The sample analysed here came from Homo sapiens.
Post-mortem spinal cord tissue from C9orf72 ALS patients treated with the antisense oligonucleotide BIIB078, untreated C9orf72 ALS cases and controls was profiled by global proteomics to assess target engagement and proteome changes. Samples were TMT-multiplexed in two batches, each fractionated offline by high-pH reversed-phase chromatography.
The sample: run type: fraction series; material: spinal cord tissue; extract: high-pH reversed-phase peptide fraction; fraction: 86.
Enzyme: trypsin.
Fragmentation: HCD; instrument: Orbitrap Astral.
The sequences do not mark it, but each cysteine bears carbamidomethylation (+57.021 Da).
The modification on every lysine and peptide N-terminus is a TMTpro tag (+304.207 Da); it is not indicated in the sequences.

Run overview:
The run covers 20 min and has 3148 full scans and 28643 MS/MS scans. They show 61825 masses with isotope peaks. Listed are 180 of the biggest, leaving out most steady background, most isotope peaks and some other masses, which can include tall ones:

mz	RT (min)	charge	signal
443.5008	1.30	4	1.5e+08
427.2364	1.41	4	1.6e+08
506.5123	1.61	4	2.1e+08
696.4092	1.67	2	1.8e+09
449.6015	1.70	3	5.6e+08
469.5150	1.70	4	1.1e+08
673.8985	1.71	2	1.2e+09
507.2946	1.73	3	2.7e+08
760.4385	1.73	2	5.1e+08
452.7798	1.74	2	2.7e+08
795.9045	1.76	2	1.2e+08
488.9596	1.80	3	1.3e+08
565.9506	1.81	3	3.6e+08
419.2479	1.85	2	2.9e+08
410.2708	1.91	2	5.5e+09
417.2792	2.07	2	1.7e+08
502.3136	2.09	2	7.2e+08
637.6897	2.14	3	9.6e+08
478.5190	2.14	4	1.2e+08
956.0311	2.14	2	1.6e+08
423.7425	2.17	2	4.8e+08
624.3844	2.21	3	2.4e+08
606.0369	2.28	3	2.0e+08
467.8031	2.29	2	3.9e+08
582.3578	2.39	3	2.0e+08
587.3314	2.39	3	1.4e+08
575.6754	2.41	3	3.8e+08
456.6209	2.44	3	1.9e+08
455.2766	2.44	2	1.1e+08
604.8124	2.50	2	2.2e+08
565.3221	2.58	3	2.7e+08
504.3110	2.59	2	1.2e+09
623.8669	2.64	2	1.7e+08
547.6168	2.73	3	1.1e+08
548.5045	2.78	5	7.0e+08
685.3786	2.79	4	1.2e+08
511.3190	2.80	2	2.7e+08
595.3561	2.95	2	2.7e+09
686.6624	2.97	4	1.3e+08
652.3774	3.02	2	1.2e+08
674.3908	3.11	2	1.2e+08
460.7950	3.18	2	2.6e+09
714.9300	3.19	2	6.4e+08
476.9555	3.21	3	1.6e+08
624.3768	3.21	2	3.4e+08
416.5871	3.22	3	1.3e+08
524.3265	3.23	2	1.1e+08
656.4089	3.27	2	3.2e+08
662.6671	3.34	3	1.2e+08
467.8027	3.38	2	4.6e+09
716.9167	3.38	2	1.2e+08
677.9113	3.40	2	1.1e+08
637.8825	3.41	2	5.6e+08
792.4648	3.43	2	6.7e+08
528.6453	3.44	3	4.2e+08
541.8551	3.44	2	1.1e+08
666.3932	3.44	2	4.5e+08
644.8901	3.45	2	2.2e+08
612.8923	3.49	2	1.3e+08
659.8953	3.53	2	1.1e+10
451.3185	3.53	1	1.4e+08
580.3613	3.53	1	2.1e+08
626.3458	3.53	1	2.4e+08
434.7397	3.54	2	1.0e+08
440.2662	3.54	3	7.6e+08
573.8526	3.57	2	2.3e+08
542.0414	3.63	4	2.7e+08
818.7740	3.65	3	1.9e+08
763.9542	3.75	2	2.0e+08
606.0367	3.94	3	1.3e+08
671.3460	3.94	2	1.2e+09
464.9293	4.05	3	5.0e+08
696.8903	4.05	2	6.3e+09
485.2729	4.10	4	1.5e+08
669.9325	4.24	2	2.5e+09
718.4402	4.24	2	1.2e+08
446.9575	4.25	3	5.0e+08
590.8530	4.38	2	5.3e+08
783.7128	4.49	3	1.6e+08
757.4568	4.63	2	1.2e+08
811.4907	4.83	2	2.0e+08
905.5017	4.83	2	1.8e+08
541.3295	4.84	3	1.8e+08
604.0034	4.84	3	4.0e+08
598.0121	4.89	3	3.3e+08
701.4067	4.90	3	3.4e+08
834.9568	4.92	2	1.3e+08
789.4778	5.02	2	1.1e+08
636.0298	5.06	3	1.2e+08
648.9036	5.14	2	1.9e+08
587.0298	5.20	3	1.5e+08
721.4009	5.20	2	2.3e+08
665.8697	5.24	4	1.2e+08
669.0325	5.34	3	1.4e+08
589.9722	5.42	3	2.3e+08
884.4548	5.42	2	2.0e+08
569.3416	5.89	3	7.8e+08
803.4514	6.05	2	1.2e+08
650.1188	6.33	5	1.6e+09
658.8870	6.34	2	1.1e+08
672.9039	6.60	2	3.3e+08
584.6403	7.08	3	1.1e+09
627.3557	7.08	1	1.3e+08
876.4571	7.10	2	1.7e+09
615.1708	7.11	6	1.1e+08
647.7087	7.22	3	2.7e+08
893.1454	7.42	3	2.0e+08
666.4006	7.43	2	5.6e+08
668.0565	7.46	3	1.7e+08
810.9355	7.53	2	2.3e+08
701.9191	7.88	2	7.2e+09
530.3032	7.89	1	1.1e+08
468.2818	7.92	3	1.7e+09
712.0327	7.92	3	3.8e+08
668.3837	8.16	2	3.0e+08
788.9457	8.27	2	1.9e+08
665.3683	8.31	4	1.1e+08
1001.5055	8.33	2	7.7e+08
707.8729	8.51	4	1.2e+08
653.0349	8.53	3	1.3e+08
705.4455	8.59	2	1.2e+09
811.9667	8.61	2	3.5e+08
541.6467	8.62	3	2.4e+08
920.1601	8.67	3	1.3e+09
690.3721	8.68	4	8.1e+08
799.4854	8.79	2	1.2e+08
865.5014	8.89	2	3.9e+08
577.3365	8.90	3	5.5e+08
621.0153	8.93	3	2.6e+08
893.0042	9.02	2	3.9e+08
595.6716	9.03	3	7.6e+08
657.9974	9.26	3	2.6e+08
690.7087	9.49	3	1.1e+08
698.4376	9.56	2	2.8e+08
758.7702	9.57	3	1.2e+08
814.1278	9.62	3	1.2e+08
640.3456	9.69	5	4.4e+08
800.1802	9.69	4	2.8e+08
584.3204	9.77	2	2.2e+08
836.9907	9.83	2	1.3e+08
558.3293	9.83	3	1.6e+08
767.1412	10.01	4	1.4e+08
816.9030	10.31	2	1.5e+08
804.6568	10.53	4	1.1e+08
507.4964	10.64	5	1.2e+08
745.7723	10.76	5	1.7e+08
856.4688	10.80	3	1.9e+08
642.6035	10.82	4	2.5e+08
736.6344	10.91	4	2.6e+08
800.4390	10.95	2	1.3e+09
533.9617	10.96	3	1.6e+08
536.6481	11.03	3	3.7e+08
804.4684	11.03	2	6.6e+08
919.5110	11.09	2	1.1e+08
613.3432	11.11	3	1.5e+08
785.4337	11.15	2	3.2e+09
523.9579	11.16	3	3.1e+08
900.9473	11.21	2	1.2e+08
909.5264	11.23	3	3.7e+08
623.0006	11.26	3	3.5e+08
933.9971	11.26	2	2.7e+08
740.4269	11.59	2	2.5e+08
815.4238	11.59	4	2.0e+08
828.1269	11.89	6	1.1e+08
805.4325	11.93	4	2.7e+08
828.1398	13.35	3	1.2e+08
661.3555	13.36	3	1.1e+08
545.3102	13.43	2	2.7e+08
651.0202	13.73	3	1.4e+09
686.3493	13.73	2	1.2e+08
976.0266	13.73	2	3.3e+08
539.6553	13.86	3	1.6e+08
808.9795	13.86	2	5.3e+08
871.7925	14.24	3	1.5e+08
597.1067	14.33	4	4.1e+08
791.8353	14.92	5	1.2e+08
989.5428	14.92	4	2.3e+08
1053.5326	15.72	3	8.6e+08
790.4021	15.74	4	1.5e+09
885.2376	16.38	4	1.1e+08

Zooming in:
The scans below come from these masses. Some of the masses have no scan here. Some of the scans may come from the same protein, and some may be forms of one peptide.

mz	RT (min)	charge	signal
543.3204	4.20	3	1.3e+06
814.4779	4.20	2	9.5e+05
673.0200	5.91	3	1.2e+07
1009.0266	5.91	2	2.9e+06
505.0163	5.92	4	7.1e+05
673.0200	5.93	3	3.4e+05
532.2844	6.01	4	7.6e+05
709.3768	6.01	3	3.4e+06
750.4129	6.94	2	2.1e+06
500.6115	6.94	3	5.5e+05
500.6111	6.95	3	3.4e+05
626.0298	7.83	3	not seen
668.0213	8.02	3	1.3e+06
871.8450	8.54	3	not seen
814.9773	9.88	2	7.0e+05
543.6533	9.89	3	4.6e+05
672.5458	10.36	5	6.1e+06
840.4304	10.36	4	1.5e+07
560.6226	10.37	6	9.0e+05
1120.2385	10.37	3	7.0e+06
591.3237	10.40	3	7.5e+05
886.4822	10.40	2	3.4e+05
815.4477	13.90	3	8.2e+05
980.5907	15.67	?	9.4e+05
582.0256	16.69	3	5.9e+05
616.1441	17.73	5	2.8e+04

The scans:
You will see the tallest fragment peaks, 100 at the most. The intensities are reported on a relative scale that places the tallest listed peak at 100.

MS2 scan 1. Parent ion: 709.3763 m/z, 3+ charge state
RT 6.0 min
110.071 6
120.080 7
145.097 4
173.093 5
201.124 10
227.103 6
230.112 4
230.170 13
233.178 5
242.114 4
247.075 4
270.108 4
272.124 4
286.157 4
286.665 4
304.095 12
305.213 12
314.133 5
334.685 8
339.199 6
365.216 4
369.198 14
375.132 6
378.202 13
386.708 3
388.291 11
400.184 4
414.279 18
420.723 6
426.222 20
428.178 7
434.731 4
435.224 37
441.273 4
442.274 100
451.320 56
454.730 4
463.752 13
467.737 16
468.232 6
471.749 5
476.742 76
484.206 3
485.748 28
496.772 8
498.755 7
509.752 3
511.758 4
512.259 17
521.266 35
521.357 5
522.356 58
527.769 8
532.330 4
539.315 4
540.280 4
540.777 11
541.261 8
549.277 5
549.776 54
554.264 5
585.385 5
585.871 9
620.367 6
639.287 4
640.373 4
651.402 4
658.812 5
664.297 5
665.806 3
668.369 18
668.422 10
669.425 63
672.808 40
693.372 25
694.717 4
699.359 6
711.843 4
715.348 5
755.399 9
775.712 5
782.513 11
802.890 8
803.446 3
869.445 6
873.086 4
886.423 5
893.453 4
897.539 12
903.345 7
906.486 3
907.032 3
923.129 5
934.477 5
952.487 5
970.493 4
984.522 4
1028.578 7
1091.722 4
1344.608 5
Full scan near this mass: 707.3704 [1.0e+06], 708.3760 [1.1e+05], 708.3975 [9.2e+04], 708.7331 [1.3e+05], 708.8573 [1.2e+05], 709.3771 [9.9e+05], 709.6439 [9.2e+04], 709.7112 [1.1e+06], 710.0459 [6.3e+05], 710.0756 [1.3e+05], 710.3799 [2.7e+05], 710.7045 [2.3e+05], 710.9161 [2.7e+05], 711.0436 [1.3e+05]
Possible peptides:
1. HPESNTAGMDIFAK (0.99)
Annotation:
442.27	b1
476.74	b6-H2O^2
669.43	y3
522.36	y2
451.32	y1
549.78	b8^2
672.81	b10^2
435.22	b5^2
521.27	b7^2
485.75	b6^2
426.22	b5-H2O^2
414.28	a1
668.37	b3
512.26	b7-H2O^2
369.20	b4-H2O^2
378.20	b4^2
897.54	y5
305.21	intact tag
304.10	internal GMD
782.51	y4
540.78	b8-H2O^2
755.40	b4
541.26	b8-NH3^2
802.89	b12^2
334.69	b3^2
428.18	internal PESN
1028.58	y6
120.08	F immonium
110.07	H immonium
227.10	internal PE
375.13	internal AGMD
869.45	b5
664.30	b10-NH3^2
314.13	internal PES
1344.61	b10
952.49	b6-H2O
173.09	internal TA
970.49	b6
145.10	internal TA-CO
247.08	internal MD
230.11	internal TAG
640.37	a3

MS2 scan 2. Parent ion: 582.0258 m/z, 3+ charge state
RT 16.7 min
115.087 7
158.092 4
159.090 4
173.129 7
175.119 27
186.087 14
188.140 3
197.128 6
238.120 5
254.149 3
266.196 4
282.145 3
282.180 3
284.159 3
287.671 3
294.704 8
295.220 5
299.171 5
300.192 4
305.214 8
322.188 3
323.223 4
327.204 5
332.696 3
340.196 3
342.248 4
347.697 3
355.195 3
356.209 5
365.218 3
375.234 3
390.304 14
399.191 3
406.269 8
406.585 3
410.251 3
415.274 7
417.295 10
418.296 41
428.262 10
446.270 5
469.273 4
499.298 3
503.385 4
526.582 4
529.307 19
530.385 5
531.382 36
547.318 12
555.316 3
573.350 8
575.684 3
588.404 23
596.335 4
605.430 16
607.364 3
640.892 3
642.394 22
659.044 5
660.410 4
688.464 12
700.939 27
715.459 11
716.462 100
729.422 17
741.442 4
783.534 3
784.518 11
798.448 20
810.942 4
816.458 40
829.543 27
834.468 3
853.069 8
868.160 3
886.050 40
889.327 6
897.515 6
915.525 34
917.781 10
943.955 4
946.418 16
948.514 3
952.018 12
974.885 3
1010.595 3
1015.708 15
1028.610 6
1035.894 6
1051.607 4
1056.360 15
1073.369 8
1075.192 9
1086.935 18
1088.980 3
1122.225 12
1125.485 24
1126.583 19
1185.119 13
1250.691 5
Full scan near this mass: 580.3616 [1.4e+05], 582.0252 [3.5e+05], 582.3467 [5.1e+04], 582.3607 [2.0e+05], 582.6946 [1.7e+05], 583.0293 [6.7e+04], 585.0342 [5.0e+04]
Possible peptides: not identified

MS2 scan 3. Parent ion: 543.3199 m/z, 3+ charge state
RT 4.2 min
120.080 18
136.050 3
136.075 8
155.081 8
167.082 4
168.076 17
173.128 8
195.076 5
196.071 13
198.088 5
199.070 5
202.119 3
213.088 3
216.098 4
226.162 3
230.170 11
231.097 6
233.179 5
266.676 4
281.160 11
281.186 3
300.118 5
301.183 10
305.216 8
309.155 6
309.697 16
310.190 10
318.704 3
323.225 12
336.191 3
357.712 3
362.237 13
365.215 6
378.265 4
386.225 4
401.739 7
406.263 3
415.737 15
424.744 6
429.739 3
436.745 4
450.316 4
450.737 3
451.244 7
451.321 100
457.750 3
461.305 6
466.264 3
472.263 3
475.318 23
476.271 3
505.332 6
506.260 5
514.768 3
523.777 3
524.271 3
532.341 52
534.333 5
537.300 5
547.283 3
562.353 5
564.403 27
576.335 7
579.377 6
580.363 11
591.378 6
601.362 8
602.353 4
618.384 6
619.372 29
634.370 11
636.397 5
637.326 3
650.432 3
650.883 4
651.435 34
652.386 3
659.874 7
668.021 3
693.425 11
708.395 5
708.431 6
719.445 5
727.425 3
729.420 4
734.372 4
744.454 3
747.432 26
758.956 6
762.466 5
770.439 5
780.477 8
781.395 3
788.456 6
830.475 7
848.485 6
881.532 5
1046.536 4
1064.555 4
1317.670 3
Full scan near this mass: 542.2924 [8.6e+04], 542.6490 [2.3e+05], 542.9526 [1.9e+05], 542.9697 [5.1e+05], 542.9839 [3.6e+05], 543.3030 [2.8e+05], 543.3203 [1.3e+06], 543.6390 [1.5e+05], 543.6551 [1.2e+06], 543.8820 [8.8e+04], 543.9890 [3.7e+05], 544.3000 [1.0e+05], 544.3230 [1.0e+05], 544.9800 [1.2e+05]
Possible peptides:
1. GLGSQTESLK (0.99)
Annotation:
451.32	y1
532.34	b3
651.44	y3
619.37	b4
564.40	y2
747.43	b5
475.32	b2
362.24	b1
305.22	intact tag
601.36	b4-H2O
780.48	y4
830.48	b6-H2O
591.38	a4
231.10	internal TE
848.49	b6
762.47	y4-H2O
198.09	internal SQ-H2O
881.53	y5
1064.56	b8
729.42	b5-H2O
216.10	internal SQ
1046.54	b8-H2O
213.09	internal TE-H2O
226.16	y1^2

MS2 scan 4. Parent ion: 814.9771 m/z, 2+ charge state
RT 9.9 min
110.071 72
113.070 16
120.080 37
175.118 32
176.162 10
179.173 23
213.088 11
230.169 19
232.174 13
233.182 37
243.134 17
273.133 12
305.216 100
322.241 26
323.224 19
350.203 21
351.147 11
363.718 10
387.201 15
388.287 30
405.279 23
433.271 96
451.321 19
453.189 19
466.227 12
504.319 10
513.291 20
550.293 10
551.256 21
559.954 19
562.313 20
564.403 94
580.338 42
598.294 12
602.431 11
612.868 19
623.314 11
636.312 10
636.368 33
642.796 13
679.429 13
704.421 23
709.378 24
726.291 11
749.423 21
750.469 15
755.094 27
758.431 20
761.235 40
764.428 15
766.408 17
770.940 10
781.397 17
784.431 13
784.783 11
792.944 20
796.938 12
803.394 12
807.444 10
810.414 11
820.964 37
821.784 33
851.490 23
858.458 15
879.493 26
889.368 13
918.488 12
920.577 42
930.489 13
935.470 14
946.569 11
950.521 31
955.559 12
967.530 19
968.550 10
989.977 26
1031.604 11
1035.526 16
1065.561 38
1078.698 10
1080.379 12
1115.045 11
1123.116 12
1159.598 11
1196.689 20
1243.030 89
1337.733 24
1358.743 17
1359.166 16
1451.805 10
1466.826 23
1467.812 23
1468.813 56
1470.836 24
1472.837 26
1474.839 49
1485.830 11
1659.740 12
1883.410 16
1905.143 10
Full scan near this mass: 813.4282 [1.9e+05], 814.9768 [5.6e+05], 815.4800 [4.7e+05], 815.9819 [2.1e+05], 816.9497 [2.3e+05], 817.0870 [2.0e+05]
Possible peptides:
1. QFEGLADKL (0.99)
Annotation:
305.22	intact tag
433.27	b1
564.40	y2
580.34	b2
920.58	y6
1065.56	b7
120.08	F immonium
950.52	b6
879.49	b5
709.38	b3
405.28	a1
851.49	a5
749.42	b8^2
1196.69	y8
766.41	b4
750.47	y4
679.43	y3
1031.60	y7-H2O

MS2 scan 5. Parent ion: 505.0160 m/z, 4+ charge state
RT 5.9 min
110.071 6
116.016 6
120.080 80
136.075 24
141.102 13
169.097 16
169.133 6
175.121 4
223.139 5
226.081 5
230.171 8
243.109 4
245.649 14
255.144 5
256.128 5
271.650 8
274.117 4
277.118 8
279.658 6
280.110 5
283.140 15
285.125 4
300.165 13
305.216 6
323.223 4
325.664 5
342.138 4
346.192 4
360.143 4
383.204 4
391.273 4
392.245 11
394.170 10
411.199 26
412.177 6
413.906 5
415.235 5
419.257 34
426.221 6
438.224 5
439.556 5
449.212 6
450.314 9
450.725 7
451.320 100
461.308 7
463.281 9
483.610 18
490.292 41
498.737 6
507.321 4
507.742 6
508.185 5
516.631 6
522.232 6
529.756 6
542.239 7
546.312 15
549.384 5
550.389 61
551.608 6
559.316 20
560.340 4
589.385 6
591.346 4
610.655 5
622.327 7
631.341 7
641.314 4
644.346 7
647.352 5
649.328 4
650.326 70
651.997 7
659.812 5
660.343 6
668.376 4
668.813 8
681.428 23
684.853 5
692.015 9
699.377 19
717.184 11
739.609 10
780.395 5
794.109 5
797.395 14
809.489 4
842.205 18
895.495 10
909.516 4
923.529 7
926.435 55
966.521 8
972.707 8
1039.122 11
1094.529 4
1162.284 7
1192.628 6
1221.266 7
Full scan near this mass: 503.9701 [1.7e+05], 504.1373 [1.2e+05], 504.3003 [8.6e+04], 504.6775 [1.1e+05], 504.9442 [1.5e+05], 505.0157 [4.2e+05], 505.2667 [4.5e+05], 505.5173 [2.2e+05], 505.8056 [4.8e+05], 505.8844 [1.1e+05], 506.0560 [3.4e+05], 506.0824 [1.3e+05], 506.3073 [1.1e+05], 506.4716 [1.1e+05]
Possible peptides:
1. NACFEPANQMVK (0.99)
Annotation:
451.32	y1
120.08	F immonium
650.33	b3
550.39	y2
926.44	b5
490.29	b2
419.26	b1
411.20	internal PANQ
681.43	y3
169.10	internal PA
546.31	y7^2
283.14	internal PAN
797.40	b4
141.10	internal PA-CO
277.12	internal FE
542.24	internal PANQM
923.53	y5
622.33	a3
305.22	intact tag
508.19	internal ACFE
809.49	y4
243.11	internal NQ
1094.53	b7

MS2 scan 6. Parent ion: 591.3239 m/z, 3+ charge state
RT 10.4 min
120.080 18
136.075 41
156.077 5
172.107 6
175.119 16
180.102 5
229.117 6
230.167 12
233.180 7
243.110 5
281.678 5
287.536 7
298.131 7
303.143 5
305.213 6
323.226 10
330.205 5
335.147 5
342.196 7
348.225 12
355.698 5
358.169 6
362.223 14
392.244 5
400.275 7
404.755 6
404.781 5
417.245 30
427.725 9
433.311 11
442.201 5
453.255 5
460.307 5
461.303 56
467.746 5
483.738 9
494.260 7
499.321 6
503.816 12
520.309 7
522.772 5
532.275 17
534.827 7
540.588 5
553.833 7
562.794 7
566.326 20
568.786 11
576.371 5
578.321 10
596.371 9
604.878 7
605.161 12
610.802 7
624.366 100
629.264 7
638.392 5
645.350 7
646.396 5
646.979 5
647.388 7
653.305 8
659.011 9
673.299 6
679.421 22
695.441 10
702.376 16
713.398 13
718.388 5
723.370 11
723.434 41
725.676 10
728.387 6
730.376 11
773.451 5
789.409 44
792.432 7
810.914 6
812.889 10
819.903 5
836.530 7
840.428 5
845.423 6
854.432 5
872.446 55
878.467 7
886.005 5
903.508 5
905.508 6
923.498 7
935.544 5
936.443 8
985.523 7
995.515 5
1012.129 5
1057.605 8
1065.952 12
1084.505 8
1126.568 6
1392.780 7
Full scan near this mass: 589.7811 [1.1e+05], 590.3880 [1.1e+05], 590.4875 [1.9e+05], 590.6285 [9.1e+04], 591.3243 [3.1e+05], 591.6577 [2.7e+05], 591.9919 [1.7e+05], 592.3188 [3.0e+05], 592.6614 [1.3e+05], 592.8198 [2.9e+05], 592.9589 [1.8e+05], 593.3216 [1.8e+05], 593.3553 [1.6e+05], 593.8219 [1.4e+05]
Possible peptides:
1. GVYVLM[+15.9949]SGLDLER (0.99)
Annotation:
624.37	b3
461.30	b2
872.45	y8-CH4SO
789.41	y7
136.08	Y immonium
723.43	b4
417.25	y3
532.28	y4
702.38	y6
175.12	y1
433.31	a2
695.44	a4
596.37	a3
936.44	y8
985.52	y9-CH4SO
645.35	y5
305.21	intact tag

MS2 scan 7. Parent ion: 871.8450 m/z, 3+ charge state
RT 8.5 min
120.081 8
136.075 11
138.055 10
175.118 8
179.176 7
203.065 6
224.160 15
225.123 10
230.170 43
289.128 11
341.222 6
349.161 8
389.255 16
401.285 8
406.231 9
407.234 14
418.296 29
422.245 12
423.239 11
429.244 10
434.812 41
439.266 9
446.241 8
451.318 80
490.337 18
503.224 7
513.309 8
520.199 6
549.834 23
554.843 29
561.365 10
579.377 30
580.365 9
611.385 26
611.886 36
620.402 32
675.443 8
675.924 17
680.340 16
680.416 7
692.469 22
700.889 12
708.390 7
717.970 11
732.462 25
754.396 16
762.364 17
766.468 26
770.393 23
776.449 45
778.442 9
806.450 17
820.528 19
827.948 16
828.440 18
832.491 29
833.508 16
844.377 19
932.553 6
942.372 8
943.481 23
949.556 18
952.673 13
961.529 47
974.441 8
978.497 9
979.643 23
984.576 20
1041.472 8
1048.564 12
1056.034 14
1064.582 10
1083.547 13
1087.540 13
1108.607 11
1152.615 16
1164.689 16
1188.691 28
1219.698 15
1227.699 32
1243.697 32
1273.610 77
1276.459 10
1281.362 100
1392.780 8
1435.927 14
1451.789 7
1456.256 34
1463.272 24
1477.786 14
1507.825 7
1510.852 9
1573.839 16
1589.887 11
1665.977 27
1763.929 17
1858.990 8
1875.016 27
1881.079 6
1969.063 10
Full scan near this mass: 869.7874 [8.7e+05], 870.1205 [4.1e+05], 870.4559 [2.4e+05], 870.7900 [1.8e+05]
Possible peptides:
1. LKEELQLSDEQLQK (0.99)
Annotation:
451.32	y1
961.53	b11^2
611.89	b5^2 iso1
579.38	y2
554.84	b4^2
418.30	b1
766.47	b8-H2O^2
611.39	b5^2
979.64	b3
692.47	y3
820.53	y4
949.56	y5
1763.93	y12
561.37	y2-H2O
1064.58	y6
1392.78	y9
675.44	y3-NH3

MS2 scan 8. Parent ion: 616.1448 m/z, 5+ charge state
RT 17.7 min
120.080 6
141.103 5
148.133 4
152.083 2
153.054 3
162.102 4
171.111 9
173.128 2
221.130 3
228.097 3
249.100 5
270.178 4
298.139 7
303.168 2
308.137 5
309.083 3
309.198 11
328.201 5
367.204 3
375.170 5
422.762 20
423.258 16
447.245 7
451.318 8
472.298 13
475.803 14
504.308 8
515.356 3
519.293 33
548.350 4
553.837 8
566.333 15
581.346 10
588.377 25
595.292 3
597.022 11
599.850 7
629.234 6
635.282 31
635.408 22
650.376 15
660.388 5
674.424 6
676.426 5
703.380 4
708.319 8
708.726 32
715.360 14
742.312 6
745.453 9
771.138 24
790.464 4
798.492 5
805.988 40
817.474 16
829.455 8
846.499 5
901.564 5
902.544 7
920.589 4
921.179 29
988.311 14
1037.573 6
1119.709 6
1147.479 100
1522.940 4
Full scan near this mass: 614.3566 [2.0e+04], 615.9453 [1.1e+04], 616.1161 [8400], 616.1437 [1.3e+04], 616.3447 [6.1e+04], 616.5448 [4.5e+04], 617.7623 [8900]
Possible peptides:
1. AQLGAVVAVASSFFCASLFSAVHK via the M+1 peak (0.90)
Annotation:
588.38	y2
423.26	y5^2
745.45	b5
504.31	b2
451.32	y1
120.08	F immonium
703.38	y10-H2O^2

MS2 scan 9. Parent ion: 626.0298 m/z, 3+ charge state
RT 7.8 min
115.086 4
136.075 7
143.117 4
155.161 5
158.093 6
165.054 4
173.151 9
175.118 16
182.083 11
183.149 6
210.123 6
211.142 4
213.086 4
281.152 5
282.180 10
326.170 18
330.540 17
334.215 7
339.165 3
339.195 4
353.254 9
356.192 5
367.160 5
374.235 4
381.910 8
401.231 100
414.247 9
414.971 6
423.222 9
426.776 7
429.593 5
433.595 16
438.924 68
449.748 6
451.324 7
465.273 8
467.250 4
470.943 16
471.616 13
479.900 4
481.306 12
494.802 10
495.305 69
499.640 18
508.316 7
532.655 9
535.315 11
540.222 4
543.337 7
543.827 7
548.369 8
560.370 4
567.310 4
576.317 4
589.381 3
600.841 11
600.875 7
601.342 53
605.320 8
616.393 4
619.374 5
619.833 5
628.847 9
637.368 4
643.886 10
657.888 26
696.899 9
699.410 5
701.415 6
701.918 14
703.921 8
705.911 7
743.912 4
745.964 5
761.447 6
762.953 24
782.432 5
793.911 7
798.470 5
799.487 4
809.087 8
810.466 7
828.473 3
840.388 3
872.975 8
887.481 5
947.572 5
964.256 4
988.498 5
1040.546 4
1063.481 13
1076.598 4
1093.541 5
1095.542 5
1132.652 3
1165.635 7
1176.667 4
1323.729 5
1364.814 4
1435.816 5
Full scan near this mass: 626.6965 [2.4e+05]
Possible peptides:
1. DKHPDLPLAVY (0.99)
Annotation:
495.31	b3^2
601.34	b5^2
657.89	b6^2
762.95	b8^2
326.17	internal PDL
535.32	b4-NH3^2
182.08	y1
282.18	internal PLA
423.22	internal PDLP
465.27	y4
136.08	Y immonium
426.78	b2^2
543.83	b4^2
798.47	b9^2
281.15	y2
887.48	y8

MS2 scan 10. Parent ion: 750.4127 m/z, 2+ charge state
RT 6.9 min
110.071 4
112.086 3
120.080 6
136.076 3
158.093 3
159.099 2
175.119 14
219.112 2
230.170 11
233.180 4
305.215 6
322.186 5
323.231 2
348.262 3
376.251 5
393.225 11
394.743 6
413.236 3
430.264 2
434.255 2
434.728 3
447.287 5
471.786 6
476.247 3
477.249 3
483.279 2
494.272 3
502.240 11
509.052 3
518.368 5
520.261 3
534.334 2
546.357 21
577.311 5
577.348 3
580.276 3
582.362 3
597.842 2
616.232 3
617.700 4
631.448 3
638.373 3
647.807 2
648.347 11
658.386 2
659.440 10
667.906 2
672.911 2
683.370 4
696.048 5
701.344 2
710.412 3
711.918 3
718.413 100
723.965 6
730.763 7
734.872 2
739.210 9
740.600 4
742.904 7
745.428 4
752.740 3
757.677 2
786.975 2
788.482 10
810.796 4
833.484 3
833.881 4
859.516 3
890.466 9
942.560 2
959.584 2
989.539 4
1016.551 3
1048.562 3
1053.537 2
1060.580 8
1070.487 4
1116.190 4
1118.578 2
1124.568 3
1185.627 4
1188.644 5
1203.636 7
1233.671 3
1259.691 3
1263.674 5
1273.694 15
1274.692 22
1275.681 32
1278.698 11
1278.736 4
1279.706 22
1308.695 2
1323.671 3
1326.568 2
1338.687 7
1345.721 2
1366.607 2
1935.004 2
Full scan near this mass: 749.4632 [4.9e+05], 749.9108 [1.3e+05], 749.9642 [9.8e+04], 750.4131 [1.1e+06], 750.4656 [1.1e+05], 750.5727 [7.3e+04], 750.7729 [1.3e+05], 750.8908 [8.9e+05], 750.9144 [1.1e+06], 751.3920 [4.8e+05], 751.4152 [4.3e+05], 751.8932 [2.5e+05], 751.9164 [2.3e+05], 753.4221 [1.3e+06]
Possible peptides:
1. AAVLEAM[+15.9949]TAFR (0.99)
Annotation:
718.41	precursor-CH4SO^2
546.36	b3
175.12	y1
393.23	y3
648.35	y6-CH4SO
659.44	b4
788.48	b5
890.47	y8-CH4SO
1060.58	y10-CH4SO
120.08	F immonium
305.22	intact tag
376.25	b1
322.19	y2
447.29	b2
577.31	y5-CH4SO
989.54	y9-CH4SO
631.45	a4
477.25	y4-NH3
1124.57	y10
859.52	b6
158.09	y1-NH3
494.27	y4
112.09	R-NH3 immonium
942.56	b7-CH4SO
1053.54	y9

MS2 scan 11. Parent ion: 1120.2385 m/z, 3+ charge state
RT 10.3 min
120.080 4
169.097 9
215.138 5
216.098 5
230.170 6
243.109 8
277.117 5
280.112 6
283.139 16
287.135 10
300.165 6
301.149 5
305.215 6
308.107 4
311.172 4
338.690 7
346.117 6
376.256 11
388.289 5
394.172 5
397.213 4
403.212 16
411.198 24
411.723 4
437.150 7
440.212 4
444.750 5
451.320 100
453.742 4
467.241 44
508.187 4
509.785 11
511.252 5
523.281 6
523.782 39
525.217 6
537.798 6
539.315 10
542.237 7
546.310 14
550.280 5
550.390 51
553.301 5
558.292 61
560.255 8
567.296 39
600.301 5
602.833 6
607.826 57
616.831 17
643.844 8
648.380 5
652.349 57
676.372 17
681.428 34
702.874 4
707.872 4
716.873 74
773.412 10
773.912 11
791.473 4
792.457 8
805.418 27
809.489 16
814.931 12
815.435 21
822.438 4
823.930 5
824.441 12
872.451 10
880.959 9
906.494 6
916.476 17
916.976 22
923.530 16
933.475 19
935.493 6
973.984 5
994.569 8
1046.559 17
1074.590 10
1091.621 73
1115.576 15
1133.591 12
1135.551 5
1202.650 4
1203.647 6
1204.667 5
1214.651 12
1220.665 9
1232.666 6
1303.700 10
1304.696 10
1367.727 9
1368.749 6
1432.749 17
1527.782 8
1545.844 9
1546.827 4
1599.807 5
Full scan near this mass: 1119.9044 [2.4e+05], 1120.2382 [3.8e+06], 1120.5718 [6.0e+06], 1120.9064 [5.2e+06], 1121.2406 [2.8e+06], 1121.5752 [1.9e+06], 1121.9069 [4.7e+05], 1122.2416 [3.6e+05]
Relative to scan 5, the neutral mass is about 1341.66 Da heavier. Recurring here: scan 5's y1, y2, y3, y4, y5 and y7^2.
Possible peptides:
1. AYHEQLSVAEITNACFEPANQMVK (0.99)
Annotation:
451.32	y1
716.87	b10^2
1091.62	y7
558.29	b7-H2O^2
607.83	b8-H2O^2
652.35	b9^2
550.39	y2
467.24	b5^2
567.30	b7^2
523.78	b6^2
681.43	y3
805.42	b4
411.20	internal PANQ
916.98	b14^2 iso1
815.44	b12-NH3^2
933.48	b5
616.83	b8^2
916.48	b14^2
676.37	b3
1046.56	b6
1432.75	b10
923.53	y5
809.49	y4
283.14	internal PAN
403.21	b4^2
1115.58	b7-H2O
546.31	y7^2
814.93	b12-H2O^2
1214.65	b8-H2O
1133.59	b7
376.26	b1
773.91	b11^2 iso1
1074.59	y7-NH3
287.14	internal TNA
872.45	b13-NH3^2
1304.70	b9 iso1
1303.70	b9
773.41	b11^2
539.32	b2
169.10	internal PA
1220.67	y8
1367.73	y9
1545.84	b11
880.96	b13^2
792.46	y4-NH3
1527.78	y10
243.11	internal NQ
994.57	y6
643.84	b9-NH3^2
437.15	internal CFE
338.69	b3^2
542.24	internal PANQM
305.22	intact tag
906.49	y5-NH3
1203.65	y8-NH3
1232.67	b8
537.80	y7-NH3^2
280.11	internal CF-CO
346.12	internal NAC
277.12	internal FE
216.10	internal TN
215.14	internal IT
823.93	b12^2
648.38	a3
1204.67	a8
1202.65	y8-H2O
508.19	internal ACFE
707.87	b10-H2O^2
308.11	internal CF
120.08	F immonium
791.47	y4-H2O

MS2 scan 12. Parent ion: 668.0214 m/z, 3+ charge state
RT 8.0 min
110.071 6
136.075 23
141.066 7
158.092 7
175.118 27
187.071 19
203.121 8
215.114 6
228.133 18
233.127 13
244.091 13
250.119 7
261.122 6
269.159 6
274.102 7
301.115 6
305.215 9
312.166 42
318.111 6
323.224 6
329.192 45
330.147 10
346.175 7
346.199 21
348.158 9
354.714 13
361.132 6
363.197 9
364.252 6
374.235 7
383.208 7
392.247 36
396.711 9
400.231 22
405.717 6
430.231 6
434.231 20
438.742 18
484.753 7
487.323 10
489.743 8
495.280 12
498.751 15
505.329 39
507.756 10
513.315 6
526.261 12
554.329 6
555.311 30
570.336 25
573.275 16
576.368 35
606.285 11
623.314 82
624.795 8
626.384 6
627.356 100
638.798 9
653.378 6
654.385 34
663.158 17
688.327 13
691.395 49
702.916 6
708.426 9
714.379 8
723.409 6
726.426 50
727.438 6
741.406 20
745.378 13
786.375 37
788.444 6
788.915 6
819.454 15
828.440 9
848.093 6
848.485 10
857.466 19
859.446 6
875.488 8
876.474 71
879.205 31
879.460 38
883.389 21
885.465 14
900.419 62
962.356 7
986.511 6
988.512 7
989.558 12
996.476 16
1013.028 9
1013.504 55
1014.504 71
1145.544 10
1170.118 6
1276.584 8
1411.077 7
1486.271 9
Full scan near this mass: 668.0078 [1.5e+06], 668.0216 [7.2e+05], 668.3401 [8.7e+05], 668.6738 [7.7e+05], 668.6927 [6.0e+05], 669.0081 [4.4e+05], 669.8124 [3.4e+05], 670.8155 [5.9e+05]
Possible peptides:
1. SLADQGIINYPYSTR (0.99)
Annotation:
623.31	y5
876.47	b6
900.42	y7
1013.50	y8
691.40	b4
505.33	b2
786.38	y6
392.25	b1
576.37	b3
175.12	y1
136.08	Y immonium
883.39	y7-NH3
996.48	y8-NH3
819.45	b5
526.26	y4
989.56	b7
606.29	y5-NH3
848.49	a6
330.15	internal PYS-H2O
487.32	b2-H2O
305.22	intact tag
363.20	y3
348.16	internal PYS
158.09	y1-NH3
346.18	y3-NH3
859.45	b6-NH3
364.25	a1
301.12	internal DQG

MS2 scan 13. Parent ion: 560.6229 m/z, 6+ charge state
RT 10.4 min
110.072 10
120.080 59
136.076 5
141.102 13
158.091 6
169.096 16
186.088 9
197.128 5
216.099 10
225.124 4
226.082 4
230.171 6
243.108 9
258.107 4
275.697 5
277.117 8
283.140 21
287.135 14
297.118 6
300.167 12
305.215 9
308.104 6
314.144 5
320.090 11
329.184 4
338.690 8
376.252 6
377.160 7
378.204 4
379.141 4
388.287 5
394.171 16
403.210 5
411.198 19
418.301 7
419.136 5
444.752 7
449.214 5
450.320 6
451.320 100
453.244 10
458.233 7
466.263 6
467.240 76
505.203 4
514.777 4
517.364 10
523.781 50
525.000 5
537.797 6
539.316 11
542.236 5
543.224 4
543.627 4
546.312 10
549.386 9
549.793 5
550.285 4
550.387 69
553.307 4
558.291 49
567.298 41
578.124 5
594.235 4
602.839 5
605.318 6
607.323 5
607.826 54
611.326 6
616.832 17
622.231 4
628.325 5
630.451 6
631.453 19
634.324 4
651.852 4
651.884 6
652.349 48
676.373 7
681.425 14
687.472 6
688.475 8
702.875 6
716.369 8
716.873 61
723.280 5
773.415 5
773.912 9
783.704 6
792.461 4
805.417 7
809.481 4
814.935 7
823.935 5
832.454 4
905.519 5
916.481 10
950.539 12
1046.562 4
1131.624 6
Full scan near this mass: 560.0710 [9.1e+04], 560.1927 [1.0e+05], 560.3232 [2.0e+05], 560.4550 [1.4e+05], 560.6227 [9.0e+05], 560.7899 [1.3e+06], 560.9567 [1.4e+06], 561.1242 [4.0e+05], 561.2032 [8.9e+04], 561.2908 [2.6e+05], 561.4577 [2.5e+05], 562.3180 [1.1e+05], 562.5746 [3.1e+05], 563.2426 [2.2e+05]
Same neutral mass as scan 11, in a different charge state and at about the same time. Recurring here: that scan's b11^2, b12^2, b14^2, y1, y2, y3, y4 and y7^2.
Possible peptides:
1. AYHEQLSVAEITNACFEPANQMVK (0.99)
Annotation:
451.32	y1
467.24	b5^2
550.39	y2
716.87	b10^2
120.08	F immonium
607.83	b8-H2O^2
523.78	b6^2
558.29	b7-H2O^2
652.35	b9^2
567.30	b7^2
283.14	internal PAN
411.20	internal PANQ
616.83	b8^2
169.10	internal PA
681.43	y3
287.14	internal TNA
141.10	internal PA-CO
539.32	b2
110.07	H immonium
546.31	y7^2
916.48	b14^2
216.10	internal TN
243.11	internal NQ
305.22	intact tag
186.09	internal NA
338.69	b3^2
277.12	internal FE
814.94	b12-H2O^2
805.42	b4
458.23	b5-H2O^2
676.37	b3
158.09	internal NA-CO
308.10	internal CF
537.80	y7-NH3^2
376.25	b1
823.94	b12^2
403.21	b4^2
542.24	internal PANQM
136.08	Y immonium
314.14	internal ANQ
275.70	y2^2
773.42	b11^2
792.46	y4-NH3
1046.56	b6
514.78	b6-H2O^2
809.48	y4
329.18	internal QLS
379.14	internal ACF
258.11	internal EQ

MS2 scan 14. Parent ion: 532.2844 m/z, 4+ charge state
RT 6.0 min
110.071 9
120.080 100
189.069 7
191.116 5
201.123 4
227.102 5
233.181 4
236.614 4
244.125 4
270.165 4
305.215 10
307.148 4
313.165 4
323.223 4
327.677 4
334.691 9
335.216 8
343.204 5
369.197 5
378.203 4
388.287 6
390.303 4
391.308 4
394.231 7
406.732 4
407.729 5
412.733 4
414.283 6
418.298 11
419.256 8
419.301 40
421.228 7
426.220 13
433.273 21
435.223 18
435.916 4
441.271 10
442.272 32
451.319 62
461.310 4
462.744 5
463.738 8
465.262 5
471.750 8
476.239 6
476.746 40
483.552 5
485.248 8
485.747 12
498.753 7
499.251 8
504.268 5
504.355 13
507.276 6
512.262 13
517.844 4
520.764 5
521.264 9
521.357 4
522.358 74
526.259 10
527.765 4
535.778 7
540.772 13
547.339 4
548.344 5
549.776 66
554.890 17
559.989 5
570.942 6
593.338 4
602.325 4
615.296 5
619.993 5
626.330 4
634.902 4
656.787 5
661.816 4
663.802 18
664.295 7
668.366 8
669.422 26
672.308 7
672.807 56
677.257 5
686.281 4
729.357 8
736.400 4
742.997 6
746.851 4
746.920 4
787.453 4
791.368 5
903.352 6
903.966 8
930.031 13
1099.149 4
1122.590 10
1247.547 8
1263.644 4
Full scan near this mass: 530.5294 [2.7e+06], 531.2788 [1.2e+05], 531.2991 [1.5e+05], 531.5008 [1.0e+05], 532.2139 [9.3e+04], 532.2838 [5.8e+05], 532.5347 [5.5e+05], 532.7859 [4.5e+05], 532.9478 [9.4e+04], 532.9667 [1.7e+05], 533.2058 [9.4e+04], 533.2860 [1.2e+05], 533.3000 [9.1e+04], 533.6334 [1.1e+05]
Same neutral mass as scan 1, in a different charge state and at about the same time. Recurring here: that scan's b5^2, b6^2, b7^2, b8^2, b10^2, y1, y2 and y3.
Possible peptides:
1. HPESNTAGMDIFAK (0.99)
Annotation:
120.08	F immonium
522.36	y2
549.78	b8^2
451.32	y1
672.81	b10^2
476.75	b6-H2O^2
442.27	b1
669.42	y3
663.80	b10-H2O^2
435.22	b5^2
512.26	b7-H2O^2
540.77	b8-H2O^2
426.22	b5-H2O^2
485.75	b6^2
305.22	intact tag
521.26	b7^2
334.69	b3^2
110.07	H immonium
668.37	b3
729.36	b11^2
335.22	y3^2
664.30	b10-NH3^2
189.07	internal GM
369.20	b4-H2O^2
615.30	b9^2
227.10	internal PE
270.17	b2^2
378.20	b4^2

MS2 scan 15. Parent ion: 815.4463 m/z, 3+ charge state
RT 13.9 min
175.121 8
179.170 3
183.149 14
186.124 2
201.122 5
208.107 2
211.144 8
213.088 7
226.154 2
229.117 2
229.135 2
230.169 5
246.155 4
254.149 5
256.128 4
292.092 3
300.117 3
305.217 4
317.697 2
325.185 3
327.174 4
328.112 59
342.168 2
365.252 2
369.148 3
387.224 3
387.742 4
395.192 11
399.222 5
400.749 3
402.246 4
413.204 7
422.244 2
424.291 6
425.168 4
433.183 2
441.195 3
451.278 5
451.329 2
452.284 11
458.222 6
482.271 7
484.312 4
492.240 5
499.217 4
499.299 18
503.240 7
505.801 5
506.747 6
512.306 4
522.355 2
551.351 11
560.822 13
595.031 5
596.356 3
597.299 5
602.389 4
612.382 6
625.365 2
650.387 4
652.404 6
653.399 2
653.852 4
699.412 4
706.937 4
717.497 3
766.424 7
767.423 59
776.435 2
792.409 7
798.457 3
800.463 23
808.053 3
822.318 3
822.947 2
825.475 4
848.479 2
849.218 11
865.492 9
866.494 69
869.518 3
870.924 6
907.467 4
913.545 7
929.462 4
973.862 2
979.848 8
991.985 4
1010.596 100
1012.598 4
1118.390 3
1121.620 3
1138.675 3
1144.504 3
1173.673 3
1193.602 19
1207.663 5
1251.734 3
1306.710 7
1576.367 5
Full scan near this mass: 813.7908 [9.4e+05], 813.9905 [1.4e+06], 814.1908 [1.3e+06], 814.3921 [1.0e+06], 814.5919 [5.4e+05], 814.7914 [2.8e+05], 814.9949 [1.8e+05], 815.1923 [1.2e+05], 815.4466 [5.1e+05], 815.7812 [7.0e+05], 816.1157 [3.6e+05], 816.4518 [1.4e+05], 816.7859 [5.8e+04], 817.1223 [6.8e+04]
Possible peptides:
1. FVTDVPDDIQPITSLPGVAR (0.99)
Annotation:
1010.60	y10
866.49	b5
767.42	b4
328.11	internal PDD
800.46	y8
1193.60	b8
499.30	y5
183.15	internal PI-CO
560.82	y11-H2O^2
452.28	b1
551.35	b2
175.12	y1
211.14	internal PI
213.09	internal PD
1306.71	b9
413.20	internal TDVP
913.55	y9
482.27	y5-NH3
652.40	b3
424.29	a1
612.38	y6
505.80	y10^2
254.15	internal PGV
201.12	internal VT
399.22	internal PITS
699.41	y7
246.16	y2
402.25	y4
512.31	internal PITSL
325.19	internal PGVA
441.20	internal PDDI
1121.62	y11-NH3
1251.73	y12
1138.68	y11
848.48	b5-H2O
229.12	internal DI

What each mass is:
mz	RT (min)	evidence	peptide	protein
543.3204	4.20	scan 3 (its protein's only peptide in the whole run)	GLGSQTESLK	DIP2C (rests on one peptide)
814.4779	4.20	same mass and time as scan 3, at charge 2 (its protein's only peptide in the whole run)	GLGSQTESLK	DIP2C (rests on one peptide)
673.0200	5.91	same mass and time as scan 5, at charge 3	NACFEPANQMVK	TUBA1A (or a close relative)
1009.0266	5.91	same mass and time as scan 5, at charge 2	NACFEPANQMVK	TUBA1A (or a close relative)
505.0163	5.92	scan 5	NACFEPANQMVK	TUBA1A (or a close relative)
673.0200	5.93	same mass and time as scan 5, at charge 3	NACFEPANQMVK	TUBA1A (or a close relative)
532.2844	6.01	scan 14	HPESNTAGMDIFAK	CLIC4
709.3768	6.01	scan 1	HPESNTAGMDIFAK	CLIC4
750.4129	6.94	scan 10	AAVLEAM[+15.9949]TAFR	ALAD
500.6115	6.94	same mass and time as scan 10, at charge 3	AAVLEAM[+15.9949]TAFR	ALAD
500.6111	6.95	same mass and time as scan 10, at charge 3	AAVLEAM[+15.9949]TAFR	ALAD
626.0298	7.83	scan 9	DKHPDLPLAVY	ALAD
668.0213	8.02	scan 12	SLADQGIINYPYSTR	VWA8
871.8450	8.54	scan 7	LKEELQLSDEQLQK	VWA8
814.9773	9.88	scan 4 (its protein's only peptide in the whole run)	QFEGLADKL	ERLIN2 (rests on one peptide)
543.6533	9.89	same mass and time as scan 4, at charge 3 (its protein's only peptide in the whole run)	QFEGLADKL	ERLIN2 (rests on one peptide)
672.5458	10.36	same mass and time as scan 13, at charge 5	AYHEQLSVAEITNACFEPANQMVK	TUBA1A (or a close relative)
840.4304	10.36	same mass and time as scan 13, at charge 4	AYHEQLSVAEITNACFEPANQMVK	TUBA1A (or a close relative)
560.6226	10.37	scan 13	AYHEQLSVAEITNACFEPANQMVK	TUBA1A (or a close relative)
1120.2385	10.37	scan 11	AYHEQLSVAEITNACFEPANQMVK	TUBA1A (or a close relative)
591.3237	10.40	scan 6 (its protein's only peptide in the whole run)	GVYVLM[+15.9949]SGLDLER	IVD (rests on one peptide)
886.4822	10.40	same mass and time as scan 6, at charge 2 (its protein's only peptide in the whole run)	GVYVLM[+15.9949]SGLDLER	IVD (rests on one peptide)
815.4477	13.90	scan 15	FVTDVPDDIQPITSLPGVAR	ALAD
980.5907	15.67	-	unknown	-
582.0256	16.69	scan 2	unknown	-
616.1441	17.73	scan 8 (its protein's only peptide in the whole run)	AQLGAVVAVASSFFCASLFSAVHK via the M+1 peak	ERLIN2 (rests on one peptide)

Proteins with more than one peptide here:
- Scans 4 and 8: 2 peptides of Erlin-2 (ERLIN2, O94905). These scans cover residues 2-25 and 315-323 of its 339 residues.
- Scans 5, 11 and 13: 2 peptides of Tubulin alpha-1A chain (TUBA1A, Q71U36). These scans cover residues 281-304 of its 451 residues. Each could also come from a close relative.
- Scans 7 and 12: 2 peptides of von Willebrand factor A domain-containing protein 8 (VWA8, A3KMH1). These scans cover residues 553-566 and 964-978 of its 1905 residues.
- Scans 9, 10 and 15: 3 peptides of Delta-aminolevulinic acid dehydratase (ALAD, P13716). These scans cover residues 36-55, 266-276 and 298-308 of its 330 residues.